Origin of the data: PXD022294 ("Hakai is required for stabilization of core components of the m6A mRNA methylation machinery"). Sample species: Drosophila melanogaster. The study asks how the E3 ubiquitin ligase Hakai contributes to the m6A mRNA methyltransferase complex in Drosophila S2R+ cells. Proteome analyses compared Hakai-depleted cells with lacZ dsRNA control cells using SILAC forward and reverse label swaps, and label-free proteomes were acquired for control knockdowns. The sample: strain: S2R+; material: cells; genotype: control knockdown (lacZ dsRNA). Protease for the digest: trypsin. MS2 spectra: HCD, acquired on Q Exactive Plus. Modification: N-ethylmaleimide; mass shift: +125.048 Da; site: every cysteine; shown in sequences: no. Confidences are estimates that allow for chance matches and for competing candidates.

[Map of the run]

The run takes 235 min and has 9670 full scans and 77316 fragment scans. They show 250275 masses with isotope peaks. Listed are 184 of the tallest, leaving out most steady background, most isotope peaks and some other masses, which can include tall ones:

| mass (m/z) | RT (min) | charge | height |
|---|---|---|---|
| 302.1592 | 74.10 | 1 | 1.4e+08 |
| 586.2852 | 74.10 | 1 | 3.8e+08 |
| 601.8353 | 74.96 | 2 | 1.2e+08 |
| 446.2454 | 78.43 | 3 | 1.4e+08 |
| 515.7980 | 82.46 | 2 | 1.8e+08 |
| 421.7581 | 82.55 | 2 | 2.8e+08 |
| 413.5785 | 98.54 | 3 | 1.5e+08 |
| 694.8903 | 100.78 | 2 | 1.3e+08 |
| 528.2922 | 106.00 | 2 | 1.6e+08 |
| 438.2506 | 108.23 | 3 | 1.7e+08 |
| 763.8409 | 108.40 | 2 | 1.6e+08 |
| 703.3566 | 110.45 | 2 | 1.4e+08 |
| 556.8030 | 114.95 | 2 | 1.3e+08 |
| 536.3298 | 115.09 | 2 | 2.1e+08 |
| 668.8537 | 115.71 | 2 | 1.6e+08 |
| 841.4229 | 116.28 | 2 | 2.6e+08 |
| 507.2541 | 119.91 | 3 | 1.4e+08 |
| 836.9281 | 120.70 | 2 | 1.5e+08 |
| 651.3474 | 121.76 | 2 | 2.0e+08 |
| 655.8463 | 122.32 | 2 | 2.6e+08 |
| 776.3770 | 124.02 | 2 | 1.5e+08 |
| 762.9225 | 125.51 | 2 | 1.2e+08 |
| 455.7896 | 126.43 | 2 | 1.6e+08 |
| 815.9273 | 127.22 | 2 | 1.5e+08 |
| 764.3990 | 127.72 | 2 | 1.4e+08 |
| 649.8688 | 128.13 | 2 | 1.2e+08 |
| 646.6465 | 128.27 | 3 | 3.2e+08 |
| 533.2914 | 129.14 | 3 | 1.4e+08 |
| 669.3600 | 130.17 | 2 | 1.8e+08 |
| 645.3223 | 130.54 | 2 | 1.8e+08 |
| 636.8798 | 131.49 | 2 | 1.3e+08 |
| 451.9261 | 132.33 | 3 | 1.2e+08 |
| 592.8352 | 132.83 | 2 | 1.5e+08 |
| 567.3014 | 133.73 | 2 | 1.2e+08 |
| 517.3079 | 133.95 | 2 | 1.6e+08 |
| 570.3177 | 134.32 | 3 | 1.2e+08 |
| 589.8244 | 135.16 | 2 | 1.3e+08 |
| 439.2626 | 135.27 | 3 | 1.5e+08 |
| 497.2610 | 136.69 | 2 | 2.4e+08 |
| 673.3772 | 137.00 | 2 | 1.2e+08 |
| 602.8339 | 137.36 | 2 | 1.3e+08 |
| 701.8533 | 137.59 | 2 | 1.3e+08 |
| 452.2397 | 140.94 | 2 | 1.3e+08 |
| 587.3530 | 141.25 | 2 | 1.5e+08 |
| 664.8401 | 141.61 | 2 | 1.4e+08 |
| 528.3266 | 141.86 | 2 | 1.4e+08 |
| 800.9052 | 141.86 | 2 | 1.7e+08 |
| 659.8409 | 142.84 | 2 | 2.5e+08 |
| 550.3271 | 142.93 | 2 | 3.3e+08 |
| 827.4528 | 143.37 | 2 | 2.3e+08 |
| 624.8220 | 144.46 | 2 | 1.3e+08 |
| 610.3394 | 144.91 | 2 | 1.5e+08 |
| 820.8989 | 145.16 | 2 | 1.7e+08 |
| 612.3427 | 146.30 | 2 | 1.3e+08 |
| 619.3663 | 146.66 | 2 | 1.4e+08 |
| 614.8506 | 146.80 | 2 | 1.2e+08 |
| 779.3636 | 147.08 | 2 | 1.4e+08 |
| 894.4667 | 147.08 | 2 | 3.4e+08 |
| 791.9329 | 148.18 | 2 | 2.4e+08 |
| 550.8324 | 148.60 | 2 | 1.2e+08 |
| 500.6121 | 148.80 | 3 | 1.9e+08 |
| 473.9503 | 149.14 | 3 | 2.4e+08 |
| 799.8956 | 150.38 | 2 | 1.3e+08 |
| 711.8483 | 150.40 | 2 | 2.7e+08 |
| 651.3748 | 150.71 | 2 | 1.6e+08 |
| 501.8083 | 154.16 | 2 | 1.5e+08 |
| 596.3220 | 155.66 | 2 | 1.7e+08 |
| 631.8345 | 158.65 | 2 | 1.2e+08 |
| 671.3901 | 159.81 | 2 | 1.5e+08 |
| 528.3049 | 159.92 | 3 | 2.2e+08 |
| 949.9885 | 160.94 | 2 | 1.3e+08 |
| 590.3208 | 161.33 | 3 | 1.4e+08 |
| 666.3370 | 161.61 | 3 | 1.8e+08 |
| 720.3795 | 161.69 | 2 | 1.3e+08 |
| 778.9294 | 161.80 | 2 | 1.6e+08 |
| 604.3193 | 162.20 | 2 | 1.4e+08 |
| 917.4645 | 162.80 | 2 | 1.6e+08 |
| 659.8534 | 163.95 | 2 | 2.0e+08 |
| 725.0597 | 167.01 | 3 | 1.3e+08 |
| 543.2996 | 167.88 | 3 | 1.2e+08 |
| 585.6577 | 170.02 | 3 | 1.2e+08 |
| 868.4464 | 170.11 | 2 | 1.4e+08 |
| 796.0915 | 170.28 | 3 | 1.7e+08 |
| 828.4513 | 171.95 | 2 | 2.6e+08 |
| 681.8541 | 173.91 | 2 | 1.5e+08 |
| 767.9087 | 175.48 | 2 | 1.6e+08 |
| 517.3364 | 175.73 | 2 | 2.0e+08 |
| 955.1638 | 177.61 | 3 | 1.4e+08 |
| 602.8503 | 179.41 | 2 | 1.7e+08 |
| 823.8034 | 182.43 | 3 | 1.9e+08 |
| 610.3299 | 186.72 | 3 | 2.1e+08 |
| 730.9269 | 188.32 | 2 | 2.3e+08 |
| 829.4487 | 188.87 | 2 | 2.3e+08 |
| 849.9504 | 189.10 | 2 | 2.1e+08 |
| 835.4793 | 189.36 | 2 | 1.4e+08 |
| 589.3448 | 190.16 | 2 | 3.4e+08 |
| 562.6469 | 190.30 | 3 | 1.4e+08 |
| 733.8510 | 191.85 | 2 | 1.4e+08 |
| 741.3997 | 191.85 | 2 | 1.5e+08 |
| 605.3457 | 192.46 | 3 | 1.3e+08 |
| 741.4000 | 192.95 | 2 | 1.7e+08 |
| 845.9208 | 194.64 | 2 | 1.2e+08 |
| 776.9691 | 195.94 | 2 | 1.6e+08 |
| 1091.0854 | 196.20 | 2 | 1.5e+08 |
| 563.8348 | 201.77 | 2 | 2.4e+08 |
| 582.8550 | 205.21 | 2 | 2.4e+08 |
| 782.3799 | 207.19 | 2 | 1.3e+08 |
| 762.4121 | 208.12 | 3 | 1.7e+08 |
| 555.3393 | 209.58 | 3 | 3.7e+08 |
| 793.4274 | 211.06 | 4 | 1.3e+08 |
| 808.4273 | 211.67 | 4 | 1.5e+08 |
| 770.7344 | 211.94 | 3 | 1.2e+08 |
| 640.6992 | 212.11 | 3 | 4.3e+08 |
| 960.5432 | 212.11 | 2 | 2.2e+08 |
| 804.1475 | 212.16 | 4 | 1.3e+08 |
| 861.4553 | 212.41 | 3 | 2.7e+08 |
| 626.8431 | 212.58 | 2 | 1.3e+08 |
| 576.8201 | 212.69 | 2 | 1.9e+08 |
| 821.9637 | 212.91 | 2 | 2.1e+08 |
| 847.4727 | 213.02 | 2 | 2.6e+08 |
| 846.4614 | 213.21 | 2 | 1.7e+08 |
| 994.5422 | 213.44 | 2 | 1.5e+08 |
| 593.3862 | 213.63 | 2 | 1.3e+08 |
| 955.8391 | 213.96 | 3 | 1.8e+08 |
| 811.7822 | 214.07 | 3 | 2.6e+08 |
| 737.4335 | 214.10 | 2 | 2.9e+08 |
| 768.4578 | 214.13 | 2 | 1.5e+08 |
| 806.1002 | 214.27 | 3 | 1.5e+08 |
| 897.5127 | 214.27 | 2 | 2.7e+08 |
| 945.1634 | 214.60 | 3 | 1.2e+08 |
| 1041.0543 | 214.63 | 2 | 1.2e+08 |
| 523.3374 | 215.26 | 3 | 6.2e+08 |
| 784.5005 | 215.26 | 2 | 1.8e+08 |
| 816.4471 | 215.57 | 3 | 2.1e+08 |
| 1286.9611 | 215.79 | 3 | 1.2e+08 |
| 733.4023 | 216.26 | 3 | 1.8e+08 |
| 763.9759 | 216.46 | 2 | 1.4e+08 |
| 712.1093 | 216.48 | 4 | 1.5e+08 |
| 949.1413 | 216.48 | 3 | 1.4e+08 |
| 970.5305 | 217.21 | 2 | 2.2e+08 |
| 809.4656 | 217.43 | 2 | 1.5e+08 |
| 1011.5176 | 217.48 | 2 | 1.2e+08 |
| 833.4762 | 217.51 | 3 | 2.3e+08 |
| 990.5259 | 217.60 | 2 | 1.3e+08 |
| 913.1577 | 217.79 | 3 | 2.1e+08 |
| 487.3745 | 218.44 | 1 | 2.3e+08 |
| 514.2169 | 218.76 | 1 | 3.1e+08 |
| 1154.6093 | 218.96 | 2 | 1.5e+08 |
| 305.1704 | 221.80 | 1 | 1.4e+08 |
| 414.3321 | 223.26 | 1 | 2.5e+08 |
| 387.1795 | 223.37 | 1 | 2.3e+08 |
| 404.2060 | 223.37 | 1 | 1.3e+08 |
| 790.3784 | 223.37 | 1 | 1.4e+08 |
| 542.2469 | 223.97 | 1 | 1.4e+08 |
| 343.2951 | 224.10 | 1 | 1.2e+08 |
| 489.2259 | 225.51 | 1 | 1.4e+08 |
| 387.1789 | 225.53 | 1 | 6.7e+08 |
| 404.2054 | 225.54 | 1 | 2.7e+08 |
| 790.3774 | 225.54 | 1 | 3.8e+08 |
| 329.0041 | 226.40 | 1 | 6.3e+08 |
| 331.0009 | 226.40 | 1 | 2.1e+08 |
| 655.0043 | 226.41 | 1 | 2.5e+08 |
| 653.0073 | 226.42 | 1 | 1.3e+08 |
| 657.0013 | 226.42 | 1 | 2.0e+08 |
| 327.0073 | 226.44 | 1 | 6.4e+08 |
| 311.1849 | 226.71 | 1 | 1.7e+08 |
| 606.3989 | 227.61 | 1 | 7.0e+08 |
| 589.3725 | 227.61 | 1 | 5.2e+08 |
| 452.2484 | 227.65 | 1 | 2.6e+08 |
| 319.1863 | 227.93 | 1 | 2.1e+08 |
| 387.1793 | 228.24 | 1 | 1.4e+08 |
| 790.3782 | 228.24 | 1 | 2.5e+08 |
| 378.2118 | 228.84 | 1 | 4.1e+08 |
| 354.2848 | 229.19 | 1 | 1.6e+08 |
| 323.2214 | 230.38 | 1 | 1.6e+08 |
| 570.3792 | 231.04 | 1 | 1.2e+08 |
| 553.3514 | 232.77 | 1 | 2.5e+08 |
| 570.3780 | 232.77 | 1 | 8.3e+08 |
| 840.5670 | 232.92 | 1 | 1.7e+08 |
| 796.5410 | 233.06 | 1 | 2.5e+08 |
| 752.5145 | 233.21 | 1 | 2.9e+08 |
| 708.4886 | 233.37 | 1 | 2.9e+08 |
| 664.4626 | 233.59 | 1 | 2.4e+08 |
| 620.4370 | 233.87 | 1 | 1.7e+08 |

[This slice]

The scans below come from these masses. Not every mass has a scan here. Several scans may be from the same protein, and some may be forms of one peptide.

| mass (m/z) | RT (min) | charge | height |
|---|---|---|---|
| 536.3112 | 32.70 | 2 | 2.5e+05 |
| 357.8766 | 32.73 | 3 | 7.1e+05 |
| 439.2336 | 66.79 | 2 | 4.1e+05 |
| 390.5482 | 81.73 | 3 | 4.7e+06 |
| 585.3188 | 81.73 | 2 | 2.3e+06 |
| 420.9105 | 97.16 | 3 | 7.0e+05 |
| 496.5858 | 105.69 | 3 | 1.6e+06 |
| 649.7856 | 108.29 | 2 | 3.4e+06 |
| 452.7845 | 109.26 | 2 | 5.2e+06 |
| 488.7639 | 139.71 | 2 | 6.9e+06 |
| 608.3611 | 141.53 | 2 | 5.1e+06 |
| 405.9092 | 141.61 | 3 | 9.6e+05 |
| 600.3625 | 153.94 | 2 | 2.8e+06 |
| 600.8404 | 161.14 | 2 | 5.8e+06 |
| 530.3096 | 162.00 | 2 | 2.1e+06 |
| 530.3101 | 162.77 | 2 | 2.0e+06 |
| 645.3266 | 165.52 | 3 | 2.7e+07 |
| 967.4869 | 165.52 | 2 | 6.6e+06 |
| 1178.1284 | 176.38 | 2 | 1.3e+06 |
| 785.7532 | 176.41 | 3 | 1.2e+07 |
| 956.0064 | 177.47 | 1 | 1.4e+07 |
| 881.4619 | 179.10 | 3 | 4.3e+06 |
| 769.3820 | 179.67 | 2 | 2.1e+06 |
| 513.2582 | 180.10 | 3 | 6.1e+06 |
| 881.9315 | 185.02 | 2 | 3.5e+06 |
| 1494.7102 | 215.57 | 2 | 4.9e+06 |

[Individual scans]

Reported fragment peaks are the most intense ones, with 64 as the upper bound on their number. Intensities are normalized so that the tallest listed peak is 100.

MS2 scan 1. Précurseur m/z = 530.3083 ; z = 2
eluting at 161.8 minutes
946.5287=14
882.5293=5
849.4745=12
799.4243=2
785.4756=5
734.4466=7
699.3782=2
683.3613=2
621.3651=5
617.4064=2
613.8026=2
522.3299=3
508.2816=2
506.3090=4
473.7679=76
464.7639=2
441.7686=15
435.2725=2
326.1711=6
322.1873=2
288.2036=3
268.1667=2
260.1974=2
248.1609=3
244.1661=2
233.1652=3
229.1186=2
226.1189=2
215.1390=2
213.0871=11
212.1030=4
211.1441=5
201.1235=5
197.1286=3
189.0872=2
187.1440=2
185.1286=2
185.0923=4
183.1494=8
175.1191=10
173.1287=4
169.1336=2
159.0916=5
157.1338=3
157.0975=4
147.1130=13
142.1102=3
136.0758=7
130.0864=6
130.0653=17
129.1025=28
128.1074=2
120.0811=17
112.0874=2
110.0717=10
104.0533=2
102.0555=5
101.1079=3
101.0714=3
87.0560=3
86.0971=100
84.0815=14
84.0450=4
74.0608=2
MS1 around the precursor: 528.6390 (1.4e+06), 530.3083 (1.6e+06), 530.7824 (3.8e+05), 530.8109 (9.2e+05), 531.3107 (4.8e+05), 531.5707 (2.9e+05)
Peak assignments: {"y1": 147.1130, "y2": 248.1609, "y4": 508.2816, "y5": 621.3651, "y6": 734.4466, "y7": 849.4745, "y8": 946.5287, "y8(2+)": 473.7679, "b2": 211.1441, "b3": 326.1711, "b6": 699.3782, "y1-18": 129.1025, "y1-17": 130.0864, "y7-64": 785.4756, "y8-64": 882.5293, "y8-64(2+)": 441.7686, "y8-18(2+)": 464.7639, "a2": 183.1494, "PD-28 internal": 185.0923, "LT-28 internal": 187.1440, "LT-18 internal": 197.1286, "DI-28 internal": 201.1235, "PD internal": 213.0871, "LT internal": 215.1390, "DI internal": 229.1186, "Imm-T": 74.0608, "Imm-K-17": 84.0815, "Imm-L/I": 86.0971, "Imm-K": 101.1079, "Imm-M": 104.0533}
Rank 1: IPDILM[Oxidation]LTK
Reliability: 99%

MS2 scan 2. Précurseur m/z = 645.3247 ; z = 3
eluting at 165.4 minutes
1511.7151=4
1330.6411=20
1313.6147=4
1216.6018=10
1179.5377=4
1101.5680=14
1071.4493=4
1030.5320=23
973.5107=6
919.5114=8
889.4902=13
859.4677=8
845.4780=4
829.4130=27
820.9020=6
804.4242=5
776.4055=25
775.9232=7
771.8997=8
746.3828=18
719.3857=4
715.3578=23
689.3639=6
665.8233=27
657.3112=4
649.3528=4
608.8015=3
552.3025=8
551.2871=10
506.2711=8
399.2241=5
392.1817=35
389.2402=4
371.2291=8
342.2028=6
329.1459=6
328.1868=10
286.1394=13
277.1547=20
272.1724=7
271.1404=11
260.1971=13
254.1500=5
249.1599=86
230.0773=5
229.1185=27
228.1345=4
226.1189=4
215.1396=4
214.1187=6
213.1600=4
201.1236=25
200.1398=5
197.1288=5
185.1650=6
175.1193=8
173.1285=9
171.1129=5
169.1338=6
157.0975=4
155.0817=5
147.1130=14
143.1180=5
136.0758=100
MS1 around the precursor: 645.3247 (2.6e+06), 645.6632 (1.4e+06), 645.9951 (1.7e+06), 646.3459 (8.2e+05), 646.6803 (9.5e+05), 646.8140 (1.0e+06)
Peak assignments: {"y1": 147.1130, "y2": 260.1971, "y3": 389.2402, "y4": 552.3025, "y5": 689.3639, "y6": 746.3828, "y7": 859.4677, "y8": 973.5107, "y9": 1030.5320, "y10": 1101.5680, "y10(2+)": 551.2871, "y11": 1216.6018, "y11(2+)": 608.8015, "y12": 1330.6411, "y12(2+)": 665.8233, "y13(2+)": 715.3578, "y14(2+)": 771.8997, "y15(2+)": 829.4130, "b2": 277.1547, "b3": 392.1817, "y3-18": 371.2291, "y12-17": 1313.6147, "y12-17(2+)": 657.3112, "y15-17(2+)": 820.9020, "a2": 249.1599, "LG-28 internal": 143.1180, "LG internal": 171.1129, "LV-28 internal": 185.1650, "NL-28 internal": 200.1398, "LD-28 internal": 201.1236, "LV internal": 213.1600, "VN internal": 214.1187, "NL internal": 228.1345, "LD internal": 229.1185, "ND internal": 230.0773, "DLV internal": 328.1868, "VND internal": 329.1459, "LDL internal": 342.2028, "Imm-Y": 136.0758}
Rank 1: YLDLVNDAGNLGHYEIK
Reliability: 99%

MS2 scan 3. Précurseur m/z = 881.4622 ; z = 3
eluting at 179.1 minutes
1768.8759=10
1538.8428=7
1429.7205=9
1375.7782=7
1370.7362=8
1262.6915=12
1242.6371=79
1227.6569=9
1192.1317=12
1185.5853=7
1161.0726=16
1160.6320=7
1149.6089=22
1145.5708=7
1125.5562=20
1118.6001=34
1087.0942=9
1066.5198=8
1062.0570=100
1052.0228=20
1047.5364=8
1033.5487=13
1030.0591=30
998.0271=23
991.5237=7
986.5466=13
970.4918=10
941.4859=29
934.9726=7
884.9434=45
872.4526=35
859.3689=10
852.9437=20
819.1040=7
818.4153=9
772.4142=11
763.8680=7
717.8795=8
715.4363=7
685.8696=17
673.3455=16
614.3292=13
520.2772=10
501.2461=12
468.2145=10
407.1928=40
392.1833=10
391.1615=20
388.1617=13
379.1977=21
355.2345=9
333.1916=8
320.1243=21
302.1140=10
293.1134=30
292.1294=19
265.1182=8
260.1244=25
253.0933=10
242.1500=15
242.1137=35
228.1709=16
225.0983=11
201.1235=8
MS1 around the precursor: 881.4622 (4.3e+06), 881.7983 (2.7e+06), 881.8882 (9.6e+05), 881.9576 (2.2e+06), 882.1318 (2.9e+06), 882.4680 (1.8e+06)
Peak assignments: {"y4": 468.2145, "y10": 1185.5853, "y15": 1768.8759, "y15(2+)": 884.9434, "y16(2+)": 941.4859, "y17(2+)": 998.0271, "y18(2+)": 1033.5487, "y19(2+)": 1062.0570, "y20(2+)": 1118.6001, "y21(2+)": 1192.1317, "y22(2+)": 1227.6569, "b3": 260.1244, "b4": 407.1928, "b5": 520.2772, "y15-64(2+)": 852.9437, "y19-64(2+)": 1030.0591, "b3-18": 242.1137, "a4": 379.1977, "IGA internal": 242.1500, "IGAL internal": 355.2345}
Rank 1: STAFIGALLPDDKKETLQFVSM[Oxidation]SK
Reliability: 90%

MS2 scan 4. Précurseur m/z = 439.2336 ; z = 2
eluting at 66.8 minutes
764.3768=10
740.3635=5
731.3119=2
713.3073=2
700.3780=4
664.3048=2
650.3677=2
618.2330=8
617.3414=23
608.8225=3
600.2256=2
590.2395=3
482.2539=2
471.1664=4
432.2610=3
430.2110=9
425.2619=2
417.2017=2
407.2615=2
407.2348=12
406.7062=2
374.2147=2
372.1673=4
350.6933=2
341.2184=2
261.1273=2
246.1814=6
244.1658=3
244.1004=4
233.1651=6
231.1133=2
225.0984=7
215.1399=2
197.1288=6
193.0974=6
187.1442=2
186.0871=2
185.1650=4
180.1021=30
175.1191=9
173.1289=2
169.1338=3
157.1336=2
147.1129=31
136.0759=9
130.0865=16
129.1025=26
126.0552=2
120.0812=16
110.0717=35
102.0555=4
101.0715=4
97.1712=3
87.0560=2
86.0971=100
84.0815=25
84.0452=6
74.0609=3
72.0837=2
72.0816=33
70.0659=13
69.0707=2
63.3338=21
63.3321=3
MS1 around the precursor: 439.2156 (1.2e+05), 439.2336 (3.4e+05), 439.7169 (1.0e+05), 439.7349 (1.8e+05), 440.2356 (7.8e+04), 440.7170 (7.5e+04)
Peak assignments: {"y1": 147.1129, "y2": 246.1814, "y3": 432.2610, "y5": 617.3414, "y6": 764.3768, "b2": 261.1273, "y1-18": 129.1025, "y1-17": 130.0865, "y6-64": 700.3780, "b2-64": 197.1288, "precursor-64(2+)": 407.2348, "GQW internal": 372.1673, "Imm-V": 72.0816, "Imm-Q-17": 84.0452, "Imm-K-17": 84.0815, "Imm-L/I": 86.0971, "Imm-Q": 101.0715}
Rank 1: LM[Oxidation]GQWVK
Reliability: 80%
Could also be: another sequence or form - 20%

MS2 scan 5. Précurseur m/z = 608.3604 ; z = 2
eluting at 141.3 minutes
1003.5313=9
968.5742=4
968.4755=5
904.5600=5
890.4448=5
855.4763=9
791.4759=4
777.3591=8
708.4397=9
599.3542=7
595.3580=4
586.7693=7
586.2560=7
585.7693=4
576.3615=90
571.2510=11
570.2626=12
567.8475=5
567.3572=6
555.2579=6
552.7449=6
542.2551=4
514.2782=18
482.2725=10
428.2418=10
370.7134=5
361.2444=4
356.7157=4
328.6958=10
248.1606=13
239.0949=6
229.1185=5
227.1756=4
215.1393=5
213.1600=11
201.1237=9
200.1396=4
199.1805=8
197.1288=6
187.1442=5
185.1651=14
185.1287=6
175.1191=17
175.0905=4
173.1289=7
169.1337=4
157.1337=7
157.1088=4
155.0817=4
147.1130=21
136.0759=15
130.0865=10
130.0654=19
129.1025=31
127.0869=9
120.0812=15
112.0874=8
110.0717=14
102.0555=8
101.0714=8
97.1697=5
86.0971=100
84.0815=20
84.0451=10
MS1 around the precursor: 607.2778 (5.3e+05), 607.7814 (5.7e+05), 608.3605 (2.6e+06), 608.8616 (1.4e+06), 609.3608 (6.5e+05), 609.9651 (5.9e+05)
Compared with scan 1, this peptide measures about 156.10 Da heavier. Recurring here: that scan's y1 and y2. Shifted by that mass: that scan's b3 to 482.2725 (b4 here), b6 to 855.4763 (b7 here).
Peak assignments: {"y1": 147.1130, "y2": 248.1606, "y3": 361.2444, "b4": 482.2725, "b5": 595.3580, "b6": 708.4397, "b7": 855.4763, "b7(2+)": 428.2418, "y1-18": 129.1025, "y1-17": 130.0865, "b7-64": 791.4759, "b8-64": 904.5600, "precursor-64(2+)": 576.3615, "precursor-18(2+)": 599.3542, "Imm-K-17": 84.0815, "Imm-L/I": 86.0971, "Imm-R-17": 112.0874}
Rank 1: RIPDILM[Oxidation]LTK
Reliability: 99%

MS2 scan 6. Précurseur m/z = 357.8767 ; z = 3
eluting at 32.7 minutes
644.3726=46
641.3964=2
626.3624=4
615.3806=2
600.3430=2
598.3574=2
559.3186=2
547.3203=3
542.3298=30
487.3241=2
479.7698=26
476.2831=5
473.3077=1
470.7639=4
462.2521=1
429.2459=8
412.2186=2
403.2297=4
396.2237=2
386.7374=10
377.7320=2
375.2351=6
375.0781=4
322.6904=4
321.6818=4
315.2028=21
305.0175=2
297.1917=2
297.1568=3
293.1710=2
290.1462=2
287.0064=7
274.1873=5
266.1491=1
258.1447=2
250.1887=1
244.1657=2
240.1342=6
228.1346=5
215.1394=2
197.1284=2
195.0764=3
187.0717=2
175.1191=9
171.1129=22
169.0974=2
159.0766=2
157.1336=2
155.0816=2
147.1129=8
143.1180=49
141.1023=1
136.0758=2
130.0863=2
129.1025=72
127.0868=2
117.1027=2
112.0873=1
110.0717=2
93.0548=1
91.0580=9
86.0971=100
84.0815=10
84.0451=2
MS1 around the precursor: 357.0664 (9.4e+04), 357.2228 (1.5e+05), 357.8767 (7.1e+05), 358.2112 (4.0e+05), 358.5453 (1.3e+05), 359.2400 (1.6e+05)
Peak assignments: {"y1": 175.1191, "y2": 274.1873, "y3": 375.2351, "y4": 476.2831, "y5": 547.3203, "y6": 644.3726, "y6(2+)": 322.6904, "y7(2+)": 386.7374, "y9(2+)": 479.7698, "b2": 171.1129, "y6-18": 626.3624, "y7-18(2+)": 377.7320, "y9-18(2+)": 470.7639, "a2": 143.1180, "PA-28 internal": 141.1023, "GE-28 internal": 159.0766, "PA internal": 169.0974, "GE internal": 187.0717, "EK-18 internal": 240.1342, "EK internal": 258.1447, "KPA internal": 297.1917, "GEKP internal": 412.2186, "Imm-E-18": 84.0451, "Imm-K-17": 84.0815, "Imm-L/I": 86.0971, "Imm-R-17": 112.0873}
Rank 1: LGEKPATTVR
Reliability: 99%
Probable second peptide in the scan: AVINPAK, charge 2, m/z 356.72; its peaks: y1 147.1129, y3 315.2028, y4 429.2459, y5 542.3298, y6 641.3964

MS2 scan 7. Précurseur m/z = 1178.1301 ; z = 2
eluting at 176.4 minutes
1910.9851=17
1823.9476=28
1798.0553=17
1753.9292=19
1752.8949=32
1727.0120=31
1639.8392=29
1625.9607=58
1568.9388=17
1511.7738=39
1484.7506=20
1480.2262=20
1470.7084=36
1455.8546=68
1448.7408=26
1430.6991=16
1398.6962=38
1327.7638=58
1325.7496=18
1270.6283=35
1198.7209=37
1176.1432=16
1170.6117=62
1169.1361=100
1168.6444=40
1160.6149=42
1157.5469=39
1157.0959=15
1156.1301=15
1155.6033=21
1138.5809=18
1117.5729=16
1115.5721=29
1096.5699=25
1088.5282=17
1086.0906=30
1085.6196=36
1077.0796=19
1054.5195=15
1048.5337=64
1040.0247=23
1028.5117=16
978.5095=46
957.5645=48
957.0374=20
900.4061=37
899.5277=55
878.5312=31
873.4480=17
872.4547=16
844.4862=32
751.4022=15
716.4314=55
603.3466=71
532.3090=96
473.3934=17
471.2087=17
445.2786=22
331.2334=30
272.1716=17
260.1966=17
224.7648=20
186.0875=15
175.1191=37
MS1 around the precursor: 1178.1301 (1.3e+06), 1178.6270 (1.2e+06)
Peak assignments: {"y2": 260.1966, "y3": 331.2334, "y4": 445.2786, "y5": 532.3090, "y6": 603.3466, "y7": 716.4314, "y8": 844.4862, "y9": 957.5645, "y10": 1085.6196, "y11": 1198.7209, "y12": 1327.7638, "y13": 1455.8546, "y14": 1568.9388, "y15": 1625.9607, "y16": 1727.0120, "y17": 1798.0553, "y17(2+)": 899.5277, "y18(2+)": 957.0374, "b2": 186.0875, "b9": 900.4061, "b10": 1028.5117, "b11": 1157.5469, "b12": 1270.6283, "b13": 1398.6962, "b14": 1511.7738, "b15": 1639.8392, "b16": 1752.8949, "b17": 1823.9476, "b18": 1910.9851, "b20(2+)": 1048.5337, "y20-17(2+)": 1077.0796, "b20-17(2+)": 1040.0247, "b21-17(2+)": 1096.5699, "precursor-18(2+)": 1169.1361}
Rank 1: GQQEDATGLKELQLQLASNALK
Reliability: 99%

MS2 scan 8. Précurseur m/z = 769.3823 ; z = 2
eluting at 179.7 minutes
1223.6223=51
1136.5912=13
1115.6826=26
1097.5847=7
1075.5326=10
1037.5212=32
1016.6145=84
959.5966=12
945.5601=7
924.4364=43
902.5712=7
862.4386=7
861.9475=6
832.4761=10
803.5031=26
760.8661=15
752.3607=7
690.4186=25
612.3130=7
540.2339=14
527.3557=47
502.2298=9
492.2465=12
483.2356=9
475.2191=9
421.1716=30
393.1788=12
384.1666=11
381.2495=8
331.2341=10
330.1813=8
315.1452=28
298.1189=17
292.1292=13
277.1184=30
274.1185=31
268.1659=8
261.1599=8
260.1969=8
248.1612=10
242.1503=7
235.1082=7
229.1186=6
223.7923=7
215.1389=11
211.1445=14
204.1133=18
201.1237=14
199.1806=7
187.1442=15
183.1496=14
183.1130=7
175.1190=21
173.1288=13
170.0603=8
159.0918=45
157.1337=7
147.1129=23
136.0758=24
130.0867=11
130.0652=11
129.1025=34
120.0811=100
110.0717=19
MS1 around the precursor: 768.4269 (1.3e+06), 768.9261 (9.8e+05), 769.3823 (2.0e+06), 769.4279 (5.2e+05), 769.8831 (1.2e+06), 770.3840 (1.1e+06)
Peak assignments: {"y1": 175.1190, "y3": 540.2339, "y7": 924.4364, "y8": 1037.5212, "y9": 1136.5912, "y10": 1223.6223, "y10(2+)": 612.3130, "b2": 315.1452, "b2-17": 298.1189, "b3-18": 384.1666, "b4-18": 483.2356, "precursor-17(2+)": 760.8661, "Imm-H": 110.0717, "Imm-W": 159.0918}
Rank 1: WQSVLGVLDHCR
Reliability: 99%
Probable second peptide in the scan: GSFEVGGVIYPVAIK, charge 2, m/z 768.43; its peaks: y1 147.1129, y2 260.1969, b3 292.1292, y3 331.2341, b4 421.1716, y5 527.3557, y6 690.4186, y7 803.5031, y8 902.5712, y9 959.5966, y10 1016.6145, y11 1115.6826

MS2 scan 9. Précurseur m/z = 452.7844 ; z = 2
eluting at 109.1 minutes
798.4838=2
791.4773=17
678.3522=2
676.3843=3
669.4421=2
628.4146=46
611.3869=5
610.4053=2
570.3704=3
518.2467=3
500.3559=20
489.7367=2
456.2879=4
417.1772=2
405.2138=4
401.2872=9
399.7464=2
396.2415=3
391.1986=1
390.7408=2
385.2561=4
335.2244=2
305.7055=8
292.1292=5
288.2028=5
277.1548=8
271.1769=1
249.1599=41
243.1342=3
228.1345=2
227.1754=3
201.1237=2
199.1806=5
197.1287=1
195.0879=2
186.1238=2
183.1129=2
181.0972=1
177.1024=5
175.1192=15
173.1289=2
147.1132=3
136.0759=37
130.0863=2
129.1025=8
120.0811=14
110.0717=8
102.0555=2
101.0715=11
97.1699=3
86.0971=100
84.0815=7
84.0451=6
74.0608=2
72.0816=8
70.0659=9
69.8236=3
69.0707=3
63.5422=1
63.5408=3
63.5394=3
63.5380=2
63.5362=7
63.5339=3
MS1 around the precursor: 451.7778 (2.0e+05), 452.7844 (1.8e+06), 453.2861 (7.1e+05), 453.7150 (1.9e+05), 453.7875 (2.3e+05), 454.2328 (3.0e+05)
Peak assignments: {"y1": 175.1192, "y2": 288.2028, "y3": 401.2872, "y4": 500.3559, "y5": 628.4146, "y6": 791.4773, "y6(2+)": 396.2415, "b2": 277.1548, "b3": 405.2138, "y2-17": 271.1769, "y5-17": 611.3869, "a2": 249.1599, "IL-28 internal": 199.1806, "IL internal": 227.1754, "QV internal": 228.1345, "YQ internal": 292.1292, "YQV internal": 391.1986, "Imm-V": 72.0816, "Imm-Q-17": 84.0451, "Imm-L/I": 86.0971, "Imm-Q": 101.0715, "Imm-Y": 136.0759}
Rank 1: IYQVILR
Reliability: 95%

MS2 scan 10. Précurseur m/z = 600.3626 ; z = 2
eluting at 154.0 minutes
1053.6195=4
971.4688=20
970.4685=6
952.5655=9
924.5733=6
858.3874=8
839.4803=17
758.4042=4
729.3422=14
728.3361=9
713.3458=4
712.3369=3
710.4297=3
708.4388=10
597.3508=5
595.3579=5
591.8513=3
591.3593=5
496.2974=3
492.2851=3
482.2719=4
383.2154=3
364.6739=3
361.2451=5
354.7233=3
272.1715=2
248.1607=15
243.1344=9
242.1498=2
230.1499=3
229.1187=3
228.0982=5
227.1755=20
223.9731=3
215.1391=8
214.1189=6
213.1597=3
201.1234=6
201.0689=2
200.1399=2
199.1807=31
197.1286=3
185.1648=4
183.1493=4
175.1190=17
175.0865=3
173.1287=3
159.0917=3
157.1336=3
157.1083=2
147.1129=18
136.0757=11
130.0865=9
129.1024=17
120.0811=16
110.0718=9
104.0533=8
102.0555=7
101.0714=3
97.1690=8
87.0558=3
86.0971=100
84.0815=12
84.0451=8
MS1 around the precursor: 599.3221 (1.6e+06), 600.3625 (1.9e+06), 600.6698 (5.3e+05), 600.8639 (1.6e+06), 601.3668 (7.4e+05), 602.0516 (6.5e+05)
Compared with scan 5, this peptide measures about 16.00 Da lighter. Shared peaks include that scan's b4, b5, b6, y1, y2 and y3. Moved by the same mass: scan 5's b7 to 839.4803.
Peak assignments: {"y1": 147.1129, "y2": 248.1607, "y3": 361.2451, "y4": 492.2851, "b4": 482.2719, "b5": 595.3579, "b6": 708.4388, "b6(2+)": 354.7233, "b7": 839.4803, "b8": 952.5655, "b9": 1053.6195, "y1-18": 129.1024, "y1-17": 130.0865, "y2-18": 230.1499, "a8": 924.5733, "precursor-18(2+)": 591.3593, "precursor-17(2+)": 591.8513, "Imm-K-17": 84.0815, "Imm-L/I": 86.0971, "Imm-M": 104.0533}
Rank 1: RIPDILMLTK
Reliability: 99%

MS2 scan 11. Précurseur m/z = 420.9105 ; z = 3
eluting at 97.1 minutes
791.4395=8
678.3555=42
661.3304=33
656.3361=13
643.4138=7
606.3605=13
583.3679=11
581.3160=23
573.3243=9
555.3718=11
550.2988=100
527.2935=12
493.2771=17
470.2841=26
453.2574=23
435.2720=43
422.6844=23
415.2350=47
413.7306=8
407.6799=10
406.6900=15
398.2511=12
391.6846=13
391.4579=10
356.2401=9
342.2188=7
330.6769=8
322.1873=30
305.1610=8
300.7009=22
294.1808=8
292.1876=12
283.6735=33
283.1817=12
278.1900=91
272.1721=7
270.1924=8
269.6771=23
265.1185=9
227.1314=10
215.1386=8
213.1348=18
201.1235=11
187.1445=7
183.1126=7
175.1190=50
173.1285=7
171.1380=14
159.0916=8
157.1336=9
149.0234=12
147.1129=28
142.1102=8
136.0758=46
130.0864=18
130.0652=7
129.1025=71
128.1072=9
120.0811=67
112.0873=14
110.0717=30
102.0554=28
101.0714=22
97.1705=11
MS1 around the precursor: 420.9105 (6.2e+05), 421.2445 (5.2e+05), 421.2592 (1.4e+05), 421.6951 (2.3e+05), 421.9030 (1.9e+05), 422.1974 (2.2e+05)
Peak assignments: {"y1": 175.1190, "y2": 322.1873, "y3": 435.2720, "y4": 550.2988, "y5": 678.3555, "y6": 791.4395, "b3": 356.2401, "b4": 470.2841, "b5": 583.3679, "b5(2+)": 292.1876, "b7(2+)": 413.7306, "y2-17": 305.1610, "y5-17": 661.3304, "y5-18(2+)": 330.6769, "b4-17": 453.2574, "b4-17(2+)": 227.1314, "b5-18(2+)": 283.1817, "b5-17(2+)": 283.6735, "a5": 555.3718, "precursor-17(3+)": 415.2350, "Imm-Q": 101.0714, "Imm-R-17": 112.0873, "Imm-F": 120.0811}
Rank 1: RKANLQDLFR
Reliability: 99%

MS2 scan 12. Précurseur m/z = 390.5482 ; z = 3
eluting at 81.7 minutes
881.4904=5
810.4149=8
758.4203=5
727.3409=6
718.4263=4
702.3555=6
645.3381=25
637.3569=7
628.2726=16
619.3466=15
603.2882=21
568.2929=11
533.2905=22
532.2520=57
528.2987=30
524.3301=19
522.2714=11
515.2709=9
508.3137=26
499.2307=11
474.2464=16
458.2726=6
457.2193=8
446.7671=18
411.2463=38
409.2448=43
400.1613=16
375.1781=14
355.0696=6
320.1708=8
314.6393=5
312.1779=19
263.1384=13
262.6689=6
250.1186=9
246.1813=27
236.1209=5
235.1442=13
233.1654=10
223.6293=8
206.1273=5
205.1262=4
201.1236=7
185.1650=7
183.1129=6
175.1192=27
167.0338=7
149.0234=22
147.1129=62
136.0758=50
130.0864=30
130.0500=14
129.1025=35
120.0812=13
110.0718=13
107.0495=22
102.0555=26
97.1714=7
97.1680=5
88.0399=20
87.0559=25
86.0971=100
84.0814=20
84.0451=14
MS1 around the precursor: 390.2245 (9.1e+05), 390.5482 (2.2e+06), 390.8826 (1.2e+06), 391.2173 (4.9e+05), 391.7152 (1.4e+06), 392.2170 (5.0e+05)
Peak assignments: {"y1": 147.1129, "y2": 246.1813, "y3": 409.2448, "y3(2+)": 205.1262, "y4": 508.3137, "y5": 637.3569, "y7(2+)": 446.7671, "y8(2+)": 528.2987, "y1-18": 129.1025, "y1-17": 130.0864, "y5-18": 619.3466, "b4-18": 515.2709, "a1": 87.0559, "a2": 250.1186, "Imm-E-18": 84.0451, "Imm-K-17": 84.0814, "Imm-E": 102.0555, "Imm-Y": 136.0758}
Rank 1: NYRVEVYVK
Reliability: 99%

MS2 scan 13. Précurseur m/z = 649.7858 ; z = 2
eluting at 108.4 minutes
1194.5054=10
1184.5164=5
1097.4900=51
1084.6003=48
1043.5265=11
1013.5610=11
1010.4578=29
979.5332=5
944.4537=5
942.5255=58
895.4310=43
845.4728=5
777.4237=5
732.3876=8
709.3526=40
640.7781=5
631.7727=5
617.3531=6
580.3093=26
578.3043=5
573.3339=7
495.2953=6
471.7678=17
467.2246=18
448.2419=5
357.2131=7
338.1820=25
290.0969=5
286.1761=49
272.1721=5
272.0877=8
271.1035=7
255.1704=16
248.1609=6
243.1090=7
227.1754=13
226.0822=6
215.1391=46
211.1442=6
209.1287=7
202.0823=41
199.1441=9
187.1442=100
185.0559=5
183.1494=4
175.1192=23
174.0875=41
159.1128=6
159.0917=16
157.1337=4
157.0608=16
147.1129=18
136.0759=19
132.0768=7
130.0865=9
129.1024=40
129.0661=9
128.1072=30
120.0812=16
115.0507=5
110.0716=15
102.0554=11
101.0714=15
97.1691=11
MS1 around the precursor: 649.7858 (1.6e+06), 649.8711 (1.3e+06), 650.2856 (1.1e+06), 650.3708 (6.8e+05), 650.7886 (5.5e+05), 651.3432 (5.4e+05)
Peak assignments: {"y1": 175.1192, "y2": 338.1820, "y3": 467.2246, "y4": 580.3093, "y5": 709.3526, "y6": 895.4310, "y7": 1010.4578, "y8": 1097.4900, "y9": 1184.5164, "b2": 202.0823, "b2-17": 185.0559, "b3-18": 271.1035, "b3-17": 272.0877, "a2": 174.0875, "precursor-18(2+)": 640.7781, "SSD internal": 290.0969, "Imm-E": 102.0554, "Imm-Y": 136.0759, "Imm-W": 159.0917}
Rank 1: NSSDWEIEYR
Reliability: 99%

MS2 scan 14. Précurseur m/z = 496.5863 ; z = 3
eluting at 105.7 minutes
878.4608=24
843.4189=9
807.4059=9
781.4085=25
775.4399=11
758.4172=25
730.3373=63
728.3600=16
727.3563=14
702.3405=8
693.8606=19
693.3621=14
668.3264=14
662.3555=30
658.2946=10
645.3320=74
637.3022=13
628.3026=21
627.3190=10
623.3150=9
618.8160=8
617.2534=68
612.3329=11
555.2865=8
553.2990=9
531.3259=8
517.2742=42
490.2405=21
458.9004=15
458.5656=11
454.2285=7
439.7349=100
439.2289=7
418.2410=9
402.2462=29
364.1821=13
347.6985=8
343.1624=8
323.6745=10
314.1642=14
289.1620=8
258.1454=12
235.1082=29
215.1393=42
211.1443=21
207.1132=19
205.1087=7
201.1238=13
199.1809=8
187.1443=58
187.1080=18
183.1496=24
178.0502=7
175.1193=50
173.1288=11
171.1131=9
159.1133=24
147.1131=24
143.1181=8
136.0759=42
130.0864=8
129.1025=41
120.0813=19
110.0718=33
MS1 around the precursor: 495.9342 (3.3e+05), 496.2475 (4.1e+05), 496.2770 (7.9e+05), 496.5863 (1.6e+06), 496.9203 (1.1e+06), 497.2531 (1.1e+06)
Peak assignments: {"y1": 175.1193, "y2": 289.1620, "y3": 402.2462, "y4": 517.2742, "y5": 645.3320, "y6": 758.4172, "b6": 617.2534, "b7": 730.3373, "b8": 843.4189, "y5-18": 627.3190, "y5-17": 628.3026, "y5-18(2+)": 314.1642, "a7": 702.3405, "NDL internal": 343.1624}
Rank 1: KSGDNDLLQDLNR
Reliability: 99%

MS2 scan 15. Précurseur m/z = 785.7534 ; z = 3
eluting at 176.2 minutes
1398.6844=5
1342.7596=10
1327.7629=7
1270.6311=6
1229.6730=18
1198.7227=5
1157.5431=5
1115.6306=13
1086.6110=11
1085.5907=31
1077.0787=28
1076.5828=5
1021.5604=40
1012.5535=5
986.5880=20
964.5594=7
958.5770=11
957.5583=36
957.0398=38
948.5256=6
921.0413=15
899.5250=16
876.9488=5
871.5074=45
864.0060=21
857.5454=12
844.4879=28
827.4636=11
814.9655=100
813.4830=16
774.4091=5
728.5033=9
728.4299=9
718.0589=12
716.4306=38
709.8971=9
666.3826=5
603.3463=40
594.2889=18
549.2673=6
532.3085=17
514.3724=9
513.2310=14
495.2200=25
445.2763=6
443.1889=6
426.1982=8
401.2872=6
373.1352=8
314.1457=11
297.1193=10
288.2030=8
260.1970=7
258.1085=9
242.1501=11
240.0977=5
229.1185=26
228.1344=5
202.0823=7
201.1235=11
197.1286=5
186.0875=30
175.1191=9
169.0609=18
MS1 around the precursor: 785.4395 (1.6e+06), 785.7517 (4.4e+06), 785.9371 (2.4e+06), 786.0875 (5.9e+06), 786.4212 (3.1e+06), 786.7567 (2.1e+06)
Same neutral mass as scan 7, in a different charge state and at about the same time. Shared peaks include scan 7's y5, y6, y7, y8, y11, y12, y17(2+) and y18(2+).
Peak assignments: {"y2": 260.1970, "y4": 445.2763, "y5": 532.3085, "y6": 603.3463, "y7": 716.4306, "y8": 844.4879, "y11": 1198.7227, "y12": 1327.7629, "y13(2+)": 728.4299, "y15(2+)": 813.4830, "y16(2+)": 864.0060, "y17(2+)": 899.5250, "y18(2+)": 957.0398, "y19(2+)": 1021.5604, "y20(2+)": 1085.5907, "b2": 186.0875, "b3": 314.1457, "b4": 443.1889, "b11": 1157.5431, "b12": 1270.6311, "b13": 1398.6844, "y8-17": 827.4636, "y18-17(2+)": 948.5256, "y19-18(2+)": 1012.5535, "y20-18(2+)": 1076.5828, "y20-17(2+)": 1077.0787, "b2-17": 169.0609, "b3-17": 297.1193, "SN internal": 202.0823, "QE-18 internal": 240.0977, "LQ internal": 242.1501, "QE internal": 258.1085, "QED internal": 373.1352}
Rank 1: GQQEDATGLKELQLQLASNALK
Reliability: 99%

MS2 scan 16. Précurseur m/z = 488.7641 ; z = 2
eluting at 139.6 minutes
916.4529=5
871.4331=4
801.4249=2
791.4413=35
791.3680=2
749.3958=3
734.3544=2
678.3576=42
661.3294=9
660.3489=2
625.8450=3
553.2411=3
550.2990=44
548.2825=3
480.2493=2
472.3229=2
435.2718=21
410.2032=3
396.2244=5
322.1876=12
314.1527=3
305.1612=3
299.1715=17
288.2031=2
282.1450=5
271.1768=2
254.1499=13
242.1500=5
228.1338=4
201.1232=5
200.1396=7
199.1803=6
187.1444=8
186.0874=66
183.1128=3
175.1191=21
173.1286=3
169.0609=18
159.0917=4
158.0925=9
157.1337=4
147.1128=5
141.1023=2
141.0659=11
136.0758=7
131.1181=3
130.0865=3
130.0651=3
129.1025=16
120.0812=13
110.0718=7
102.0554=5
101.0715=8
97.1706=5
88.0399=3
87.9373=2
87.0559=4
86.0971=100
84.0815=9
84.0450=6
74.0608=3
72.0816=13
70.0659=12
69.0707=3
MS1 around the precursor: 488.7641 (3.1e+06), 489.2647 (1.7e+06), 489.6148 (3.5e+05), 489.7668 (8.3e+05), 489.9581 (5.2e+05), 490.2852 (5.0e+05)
Compared with scan 11, this peptide measures about 284.20 Da lighter. Recurring here: scan 11's y1, y2, y3, y4, y5 and y6. Shifted by that mass: that scan's b4 to 186.0874 (b2 here), b5 to 299.1715 (b3 here).
Peak assignments: {"y1": 175.1191, "y2": 322.1876, "y3": 435.2718, "y4": 550.2990, "y5": 678.3576, "y6": 791.4413, "y6(2+)": 396.2244, "b2": 186.0874, "b3": 299.1715, "y2-17": 305.1612, "y5-18": 660.3489, "y5-17": 661.3294, "b2-17": 169.0609, "b3-17": 282.1450, "b4-17": 410.2032, "a2": 158.0925, "a3": 271.1768, "precursor-17(2+)": 480.2493, "NL-28 internal": 200.1396, "NL internal": 228.1338, "LQ internal": 242.1500, "Imm-Q-17": 84.0450, "Imm-L/I": 86.0971, "Imm-N": 87.0559, "Imm-D": 88.0399, "Imm-Q": 101.0715, "Imm-F": 120.0812}
Rank 1: ANLQDLFR
Reliability: 99%

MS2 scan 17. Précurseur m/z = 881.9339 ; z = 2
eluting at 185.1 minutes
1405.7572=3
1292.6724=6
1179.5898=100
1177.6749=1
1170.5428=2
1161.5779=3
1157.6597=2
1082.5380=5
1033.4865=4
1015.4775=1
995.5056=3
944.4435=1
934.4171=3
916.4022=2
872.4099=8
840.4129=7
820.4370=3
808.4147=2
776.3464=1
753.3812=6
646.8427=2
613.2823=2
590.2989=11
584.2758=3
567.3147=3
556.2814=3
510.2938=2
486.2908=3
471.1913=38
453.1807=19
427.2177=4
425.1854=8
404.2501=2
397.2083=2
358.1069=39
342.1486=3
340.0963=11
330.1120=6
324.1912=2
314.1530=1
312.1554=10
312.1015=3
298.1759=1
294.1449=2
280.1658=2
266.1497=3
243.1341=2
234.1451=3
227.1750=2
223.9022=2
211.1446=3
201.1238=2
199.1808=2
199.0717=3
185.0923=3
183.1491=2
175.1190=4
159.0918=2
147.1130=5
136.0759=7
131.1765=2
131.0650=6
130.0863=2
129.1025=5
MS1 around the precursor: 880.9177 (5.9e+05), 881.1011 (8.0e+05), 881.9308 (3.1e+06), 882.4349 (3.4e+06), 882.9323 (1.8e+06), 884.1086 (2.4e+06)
Peak assignments: {"y1": 147.1130, "y4": 404.2501, "y5": 567.3147, "y7": 753.3812, "y9": 995.5056, "y10": 1082.5380, "y11": 1179.5898, "y11(2+)": 590.2989, "y12": 1292.6724, "y12(2+)": 646.8427, "y13": 1405.7572, "b2": 358.1069, "b3": 471.1913, "b4": 584.2758, "y1-18": 129.1025, "y1-17": 130.0863, "y11-18": 1161.5779, "b2-18": 340.0963, "b3-18": 453.1807, "a2": 330.1120, "a4": 556.2814, "LP-28 internal": 183.1491, "PS internal": 185.0923, "LL-28 internal": 199.1808, "SI internal": 201.1238, "LP internal": 211.1446, "LL internal": 227.1750, "IE internal": 243.1341, "LPS-18 internal": 280.1658, "LPS internal": 298.1759, "CL-28 internal": 314.1530, "CL internal": 342.1486, "PSIE internal": 427.2177, "PSIEGE internal": 613.2823, "Imm-Y": 136.0759}
Rank 1: ECLLPSIEGEYSAVK
Reliability: 99%

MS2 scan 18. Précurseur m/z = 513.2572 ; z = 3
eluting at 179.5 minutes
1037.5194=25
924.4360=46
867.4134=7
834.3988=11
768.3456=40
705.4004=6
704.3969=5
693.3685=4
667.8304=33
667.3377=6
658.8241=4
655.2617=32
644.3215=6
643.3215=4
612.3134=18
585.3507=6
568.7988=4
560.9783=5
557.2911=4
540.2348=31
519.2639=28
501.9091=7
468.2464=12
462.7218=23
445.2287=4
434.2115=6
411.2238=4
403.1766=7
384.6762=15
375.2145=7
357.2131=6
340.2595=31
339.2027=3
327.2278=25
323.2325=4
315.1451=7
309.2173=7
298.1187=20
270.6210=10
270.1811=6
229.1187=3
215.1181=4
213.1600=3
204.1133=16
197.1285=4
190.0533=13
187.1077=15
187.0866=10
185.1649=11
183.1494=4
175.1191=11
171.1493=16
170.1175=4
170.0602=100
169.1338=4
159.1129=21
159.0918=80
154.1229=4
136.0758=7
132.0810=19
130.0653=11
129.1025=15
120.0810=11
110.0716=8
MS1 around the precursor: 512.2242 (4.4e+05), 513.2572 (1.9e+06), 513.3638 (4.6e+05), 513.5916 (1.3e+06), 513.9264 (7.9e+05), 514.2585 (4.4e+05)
The same neutral mass as scan 8, at another charge and at about the same time. Shared peaks include scan 8's b2, y1, y3, y7, y8 and y10(2+).
Peak assignments: {"y1": 175.1191, "y2": 403.1766, "y3": 540.2348, "y3(2+)": 270.6210, "y4": 655.2617, "y5": 768.3456, "y5(2+)": 384.6762, "y6": 867.4134, "y6(2+)": 434.2115, "y7": 924.4360, "y7(2+)": 462.7218, "y8": 1037.5194, "y8(2+)": 519.2639, "y9(2+)": 568.7988, "y10(2+)": 612.3134, "b2": 315.1451, "y11-18(2+)": 667.3377, "y11-17(2+)": 667.8304, "b2-17": 298.1187, "SV-28 internal": 159.1129, "VL-28 internal": 185.1649, "SV internal": 187.1077, "VL internal": 213.1600, "LD internal": 229.1187, "VLG internal": 270.1811, "SVLG internal": 357.2131, "Imm-H": 110.0716, "Imm-W": 159.0918}
Rank 1: WQSVLGVLDHCR
Reliability: 99%

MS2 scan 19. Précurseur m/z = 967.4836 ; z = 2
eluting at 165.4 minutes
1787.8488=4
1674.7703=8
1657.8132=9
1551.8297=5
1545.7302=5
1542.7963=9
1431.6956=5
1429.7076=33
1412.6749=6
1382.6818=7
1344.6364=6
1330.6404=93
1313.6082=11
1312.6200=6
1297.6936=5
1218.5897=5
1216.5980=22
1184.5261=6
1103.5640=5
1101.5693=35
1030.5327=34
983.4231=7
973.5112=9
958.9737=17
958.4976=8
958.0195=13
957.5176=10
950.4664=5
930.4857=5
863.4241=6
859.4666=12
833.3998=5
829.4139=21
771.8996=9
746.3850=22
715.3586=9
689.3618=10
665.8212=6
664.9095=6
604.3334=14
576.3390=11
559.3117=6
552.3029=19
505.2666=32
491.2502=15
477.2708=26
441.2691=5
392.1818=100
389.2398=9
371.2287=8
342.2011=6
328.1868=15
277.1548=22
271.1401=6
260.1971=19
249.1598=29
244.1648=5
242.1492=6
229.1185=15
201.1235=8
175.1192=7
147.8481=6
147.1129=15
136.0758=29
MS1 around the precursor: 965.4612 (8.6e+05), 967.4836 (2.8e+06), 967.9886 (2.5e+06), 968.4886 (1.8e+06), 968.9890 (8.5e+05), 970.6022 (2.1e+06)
The same neutral mass as scan 2, at another charge and at about the same time. Shared peaks include scan 2's y9, y10, y11, y12, y12(2+), y13(2+), y14(2+) and y15(2+).
Peak assignments: {"y1": 147.1129, "y2": 260.1971, "y3": 389.2398, "y4": 552.3029, "y5": 689.3618, "y6": 746.3850, "y7": 859.4666, "y8": 973.5112, "y9": 1030.5327, "y10": 1101.5693, "y11": 1216.5980, "y12": 1330.6404, "y12(2+)": 665.8212, "y13": 1429.7076, "y13(2+)": 715.3586, "y14": 1542.7963, "y14(2+)": 771.8996, "y15": 1657.8132, "y15(2+)": 829.4139, "b2": 277.1548, "b3": 392.1818, "b4": 505.2666, "b5": 604.3334, "b7": 833.3998, "b13": 1382.6818, "b14": 1545.7302, "b15": 1674.7703, "b16": 1787.8488, "y3-18": 371.2287, "y12-18": 1312.6200, "y12-17": 1313.6082, "y13-17": 1412.6749, "a2": 249.1598, "a4": 477.2708, "a5": 576.3390, "precursor-17(2+)": 958.9737, "LD-28 internal": 201.1235, "LD internal": 229.1185, "DLV internal": 328.1868, "LDL internal": 342.2011, "LDLV internal": 441.2691, "Imm-Y": 136.0758}
Rank 1: YLDLVNDAGNLGHYEIK
Reliability: 99%

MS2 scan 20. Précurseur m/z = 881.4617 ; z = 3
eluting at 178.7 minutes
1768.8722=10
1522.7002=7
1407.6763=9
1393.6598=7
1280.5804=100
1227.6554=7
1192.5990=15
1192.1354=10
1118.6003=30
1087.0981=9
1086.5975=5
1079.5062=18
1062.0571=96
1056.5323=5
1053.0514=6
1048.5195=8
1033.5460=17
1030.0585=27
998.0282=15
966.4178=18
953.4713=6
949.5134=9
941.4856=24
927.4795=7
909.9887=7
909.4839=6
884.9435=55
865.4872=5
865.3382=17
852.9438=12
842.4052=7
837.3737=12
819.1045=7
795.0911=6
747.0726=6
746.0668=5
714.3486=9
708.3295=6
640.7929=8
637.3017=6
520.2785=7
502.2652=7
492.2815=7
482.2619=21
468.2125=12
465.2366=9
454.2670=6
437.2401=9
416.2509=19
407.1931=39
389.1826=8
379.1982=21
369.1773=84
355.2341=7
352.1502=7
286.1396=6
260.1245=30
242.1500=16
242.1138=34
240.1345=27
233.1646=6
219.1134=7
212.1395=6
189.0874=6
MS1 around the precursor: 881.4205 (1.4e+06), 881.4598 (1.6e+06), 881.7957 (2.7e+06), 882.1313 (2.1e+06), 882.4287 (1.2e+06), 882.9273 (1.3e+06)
The same precursor as scan 3 and at about the same time. Shared peaks include scan 3's y15(2+), y16(2+), y17(2+), y18(2+), y19(2+), y20(2+), y21(2+) and y22(2+).
Peak assignments: {"y4": 468.2125, "y6": 714.3486, "y7": 842.4052, "y9": 1056.5323, "y15": 1768.8722, "y15(2+)": 884.9435, "y16(2+)": 941.4856, "y17(2+)": 998.0282, "y18(2+)": 1033.5460, "y19(2+)": 1062.0571, "y20(2+)": 1118.6003, "y21(2+)": 1192.1354, "y21(3+)": 795.0911, "y22(2+)": 1227.6554, "b2": 189.0874, "b3": 260.1245, "b4": 407.1931, "b5": 520.2785, "y15-64(2+)": 852.9438, "y16-64(2+)": 909.4839, "y19-64(2+)": 1030.0585, "y19-18(2+)": 1053.0514, "y20-64(2+)": 1086.5975, "b3-18": 242.1138, "b4-18": 389.1826, "b5-18": 502.2652, "a4": 379.1982, "a5": 492.2815, "AF internal": 219.1134, "LQ internal": 242.1500, "IGAL internal": 355.2341, "y16-64(2+) isotope": 909.9887, "y20-64(2+) isotope": 1087.0981}
Rank 1: STAFIGALLPDDKKETLQFVSM[Oxidation]SK
Reliability: 99%
Probable second peptide in the scan: VEGASQLLEEASDM[Oxidation]LR, charge 2, m/z 882.43; its peaks: b3 286.1396, y5 637.3017, y7 837.3737, b9 927.4795, y8 966.4178, y9 1079.5062, y12 1407.6763

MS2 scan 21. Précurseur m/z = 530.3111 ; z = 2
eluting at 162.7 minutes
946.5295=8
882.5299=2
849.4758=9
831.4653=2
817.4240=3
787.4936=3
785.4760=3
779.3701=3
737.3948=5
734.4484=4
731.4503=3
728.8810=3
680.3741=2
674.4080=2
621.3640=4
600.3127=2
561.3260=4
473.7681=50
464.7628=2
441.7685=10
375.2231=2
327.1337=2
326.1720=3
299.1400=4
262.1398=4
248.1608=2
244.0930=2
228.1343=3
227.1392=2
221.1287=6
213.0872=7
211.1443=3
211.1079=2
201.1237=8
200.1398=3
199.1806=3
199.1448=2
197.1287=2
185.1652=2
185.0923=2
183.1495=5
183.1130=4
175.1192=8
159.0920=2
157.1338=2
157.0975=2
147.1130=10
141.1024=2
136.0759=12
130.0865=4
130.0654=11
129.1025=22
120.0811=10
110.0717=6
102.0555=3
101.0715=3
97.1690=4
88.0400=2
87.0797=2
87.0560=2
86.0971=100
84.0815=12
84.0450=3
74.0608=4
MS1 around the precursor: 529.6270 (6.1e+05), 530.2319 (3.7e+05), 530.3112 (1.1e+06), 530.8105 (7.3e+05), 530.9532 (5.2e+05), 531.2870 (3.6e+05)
Same precursor as scan 1. Recurring here: scan 1's b3, y1, y2, y5, y6, y7, y8 and y8(2+).
Peak assignments: {"y1": 147.1130, "y2": 248.1608, "y5": 621.3640, "y6": 734.4484, "y7": 849.4758, "y8": 946.5295, "y8(2+)": 473.7681, "b2": 211.1443, "b3": 326.1720, "y1-18": 129.1025, "y1-17": 130.0865, "y7-64": 785.4760, "y7-18": 831.4653, "y8-64": 882.5299, "y8-64(2+)": 441.7685, "y8-18(2+)": 464.7628, "a2": 183.1495, "PD-28 internal": 185.0923, "PD internal": 213.0872, "Imm-T": 74.0608, "Imm-K-17": 84.0815, "Imm-L/I": 86.0971, "Imm-D": 88.0400}
Rank 1: IPDILM[Oxidation]LTK
Reliability: 99%

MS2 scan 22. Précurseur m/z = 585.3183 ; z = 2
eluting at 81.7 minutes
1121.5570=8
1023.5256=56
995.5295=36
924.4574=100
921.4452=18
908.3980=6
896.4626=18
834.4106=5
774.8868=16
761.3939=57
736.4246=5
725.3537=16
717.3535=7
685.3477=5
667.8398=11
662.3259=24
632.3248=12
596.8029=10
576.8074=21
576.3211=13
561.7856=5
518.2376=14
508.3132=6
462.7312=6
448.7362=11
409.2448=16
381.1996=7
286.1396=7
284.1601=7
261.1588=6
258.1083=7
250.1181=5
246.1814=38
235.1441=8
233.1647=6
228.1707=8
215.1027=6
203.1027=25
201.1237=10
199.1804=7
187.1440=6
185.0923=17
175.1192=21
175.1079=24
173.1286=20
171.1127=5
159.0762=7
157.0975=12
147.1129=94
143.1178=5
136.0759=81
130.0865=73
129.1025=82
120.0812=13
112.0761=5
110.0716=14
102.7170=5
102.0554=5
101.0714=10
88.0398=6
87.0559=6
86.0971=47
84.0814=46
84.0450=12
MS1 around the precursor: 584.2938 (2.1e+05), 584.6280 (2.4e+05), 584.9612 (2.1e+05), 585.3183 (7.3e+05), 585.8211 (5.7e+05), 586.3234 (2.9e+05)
The same neutral mass as scan 12, at another charge and at about the same time. The peaks in common include that scan's y1, y2, y3 and y4.
Peak assignments: {"y1": 147.1129, "y2": 246.1814, "y3": 409.2448, "y4": 508.3132, "y6": 736.4246, "b5": 662.3259, "b6": 761.3939, "b6(2+)": 381.1996, "b7": 924.4574, "b7(2+)": 462.7312, "b8": 1023.5256, "y1-18": 129.1025, "y1-17": 130.0865, "y2-18": 228.1707, "a1": 87.0559, "a2": 250.1181, "a7": 896.4626, "a8": 995.5295, "precursor-17(2+)": 576.8074, "Imm-E-18": 84.0450, "Imm-K-17": 84.0814, "Imm-E": 102.0554, "Imm-Y": 136.0759}
Rank 1: NYRVEVYVK
Reliability: 99%

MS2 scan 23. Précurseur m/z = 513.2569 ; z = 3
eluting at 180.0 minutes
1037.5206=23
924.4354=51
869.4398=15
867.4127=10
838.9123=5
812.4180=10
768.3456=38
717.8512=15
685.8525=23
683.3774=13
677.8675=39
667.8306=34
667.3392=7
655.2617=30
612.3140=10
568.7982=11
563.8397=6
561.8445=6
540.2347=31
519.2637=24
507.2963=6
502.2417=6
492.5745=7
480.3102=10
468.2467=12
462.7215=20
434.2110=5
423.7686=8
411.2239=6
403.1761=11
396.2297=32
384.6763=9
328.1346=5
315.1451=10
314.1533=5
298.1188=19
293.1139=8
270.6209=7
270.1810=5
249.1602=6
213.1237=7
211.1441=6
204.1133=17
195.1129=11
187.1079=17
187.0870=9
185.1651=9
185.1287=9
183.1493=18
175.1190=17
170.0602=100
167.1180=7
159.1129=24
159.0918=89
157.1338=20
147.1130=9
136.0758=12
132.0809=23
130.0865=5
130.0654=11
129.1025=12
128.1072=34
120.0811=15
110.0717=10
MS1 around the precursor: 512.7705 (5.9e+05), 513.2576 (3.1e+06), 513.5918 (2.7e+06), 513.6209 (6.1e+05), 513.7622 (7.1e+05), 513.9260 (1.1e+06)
The same precursor as scan 18 and at about the same time. The peaks in common include scan 18's y6, y6(2+), y7, y7(2+), y8, y8(2+), y9(2+) and y10(2+).
Peak assignments: {"y1": 175.1190, "y2": 403.1761, "y3": 540.2347, "y3(2+)": 270.6209, "y4": 655.2617, "y4(2+)": 328.1346, "y5": 768.3456, "y5(2+)": 384.6763, "y6": 867.4127, "y6(2+)": 434.2110, "y7": 924.4354, "y7(2+)": 462.7215, "y8": 1037.5206, "y8(2+)": 519.2637, "y9(2+)": 568.7982, "y10(2+)": 612.3140, "b2": 315.1451, "y11-18(2+)": 667.3392, "y11-17(2+)": 667.8306, "b2-17": 298.1188, "SV-28 internal": 159.1129, "SV internal": 187.1079, "VLG internal": 270.1810, "Imm-H": 110.0717, "Imm-W": 159.0918}
Rank 1: WQSVLGVLDHCR
Reliability: 99%

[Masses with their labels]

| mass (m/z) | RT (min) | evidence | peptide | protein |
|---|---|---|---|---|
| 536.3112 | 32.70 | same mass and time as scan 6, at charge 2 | LGEKPATTVR | spel1 |
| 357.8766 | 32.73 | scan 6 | LGEKPATTVR | spel1 |
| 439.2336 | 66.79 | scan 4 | LM[Oxidation]GQWVK (uncertain) | spel1, if the peptide is right |
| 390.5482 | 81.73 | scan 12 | NYRVEVYVK | spel1 |
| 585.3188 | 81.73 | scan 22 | NYRVEVYVK | spel1 |
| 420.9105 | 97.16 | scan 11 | RKANLQDLFR | spel1 |
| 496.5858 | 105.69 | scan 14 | KSGDNDLLQDLNR | spel1 |
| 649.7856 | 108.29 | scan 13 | NSSDWEIEYR | spel1 |
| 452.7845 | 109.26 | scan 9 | IYQVILR | spel1 |
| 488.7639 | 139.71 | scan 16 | ANLQDLFR | spel1 |
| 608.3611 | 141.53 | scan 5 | RIPDILM[Oxidation]LTK | spel1 |
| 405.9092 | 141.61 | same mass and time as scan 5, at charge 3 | RIPDILM[Oxidation]LTK | spel1 |
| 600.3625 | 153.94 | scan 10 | RIPDILMLTK | spel1 |
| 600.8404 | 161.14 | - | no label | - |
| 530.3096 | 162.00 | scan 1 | IPDILM[Oxidation]LTK | spel1 |
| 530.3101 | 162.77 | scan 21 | IPDILM[Oxidation]LTK | spel1 |
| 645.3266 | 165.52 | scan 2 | YLDLVNDAGNLGHYEIK | spel1 |
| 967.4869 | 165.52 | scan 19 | YLDLVNDAGNLGHYEIK | spel1 |
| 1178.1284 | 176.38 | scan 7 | GQQEDATGLKELQLQLASNALK | spel1 |
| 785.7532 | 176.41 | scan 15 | GQQEDATGLKELQLQLASNALK | spel1 |
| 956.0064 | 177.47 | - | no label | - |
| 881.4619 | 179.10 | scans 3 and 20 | STAFIGALLPDDKKETLQFVSM[Oxidation]SK | spel1 |
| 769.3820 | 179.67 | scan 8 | WQSVLGVLDHCR | spel1 |
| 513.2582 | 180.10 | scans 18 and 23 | WQSVLGVLDHCR | spel1 |
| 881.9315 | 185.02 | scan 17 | ECLLPSIEGEYSAVK | spel1 |
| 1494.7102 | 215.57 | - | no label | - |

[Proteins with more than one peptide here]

- Scans 1, 2, 3, 5, 6, 7, 8, 9, 10, 11, 12, 13, 14, 15, 16, 17, 18, 19, 20, 21, 22 and 23: 14 peptides of DNA mismatch repair protein spellchecker 1 (spel1, P43248). These scans cover residues 31-40, 66-89, 104-122, 199-213, 228-240, 247-268, 273-289, 324-335, 384-393 and 398-414 of its 917 residues. Scan 4 may belong here too.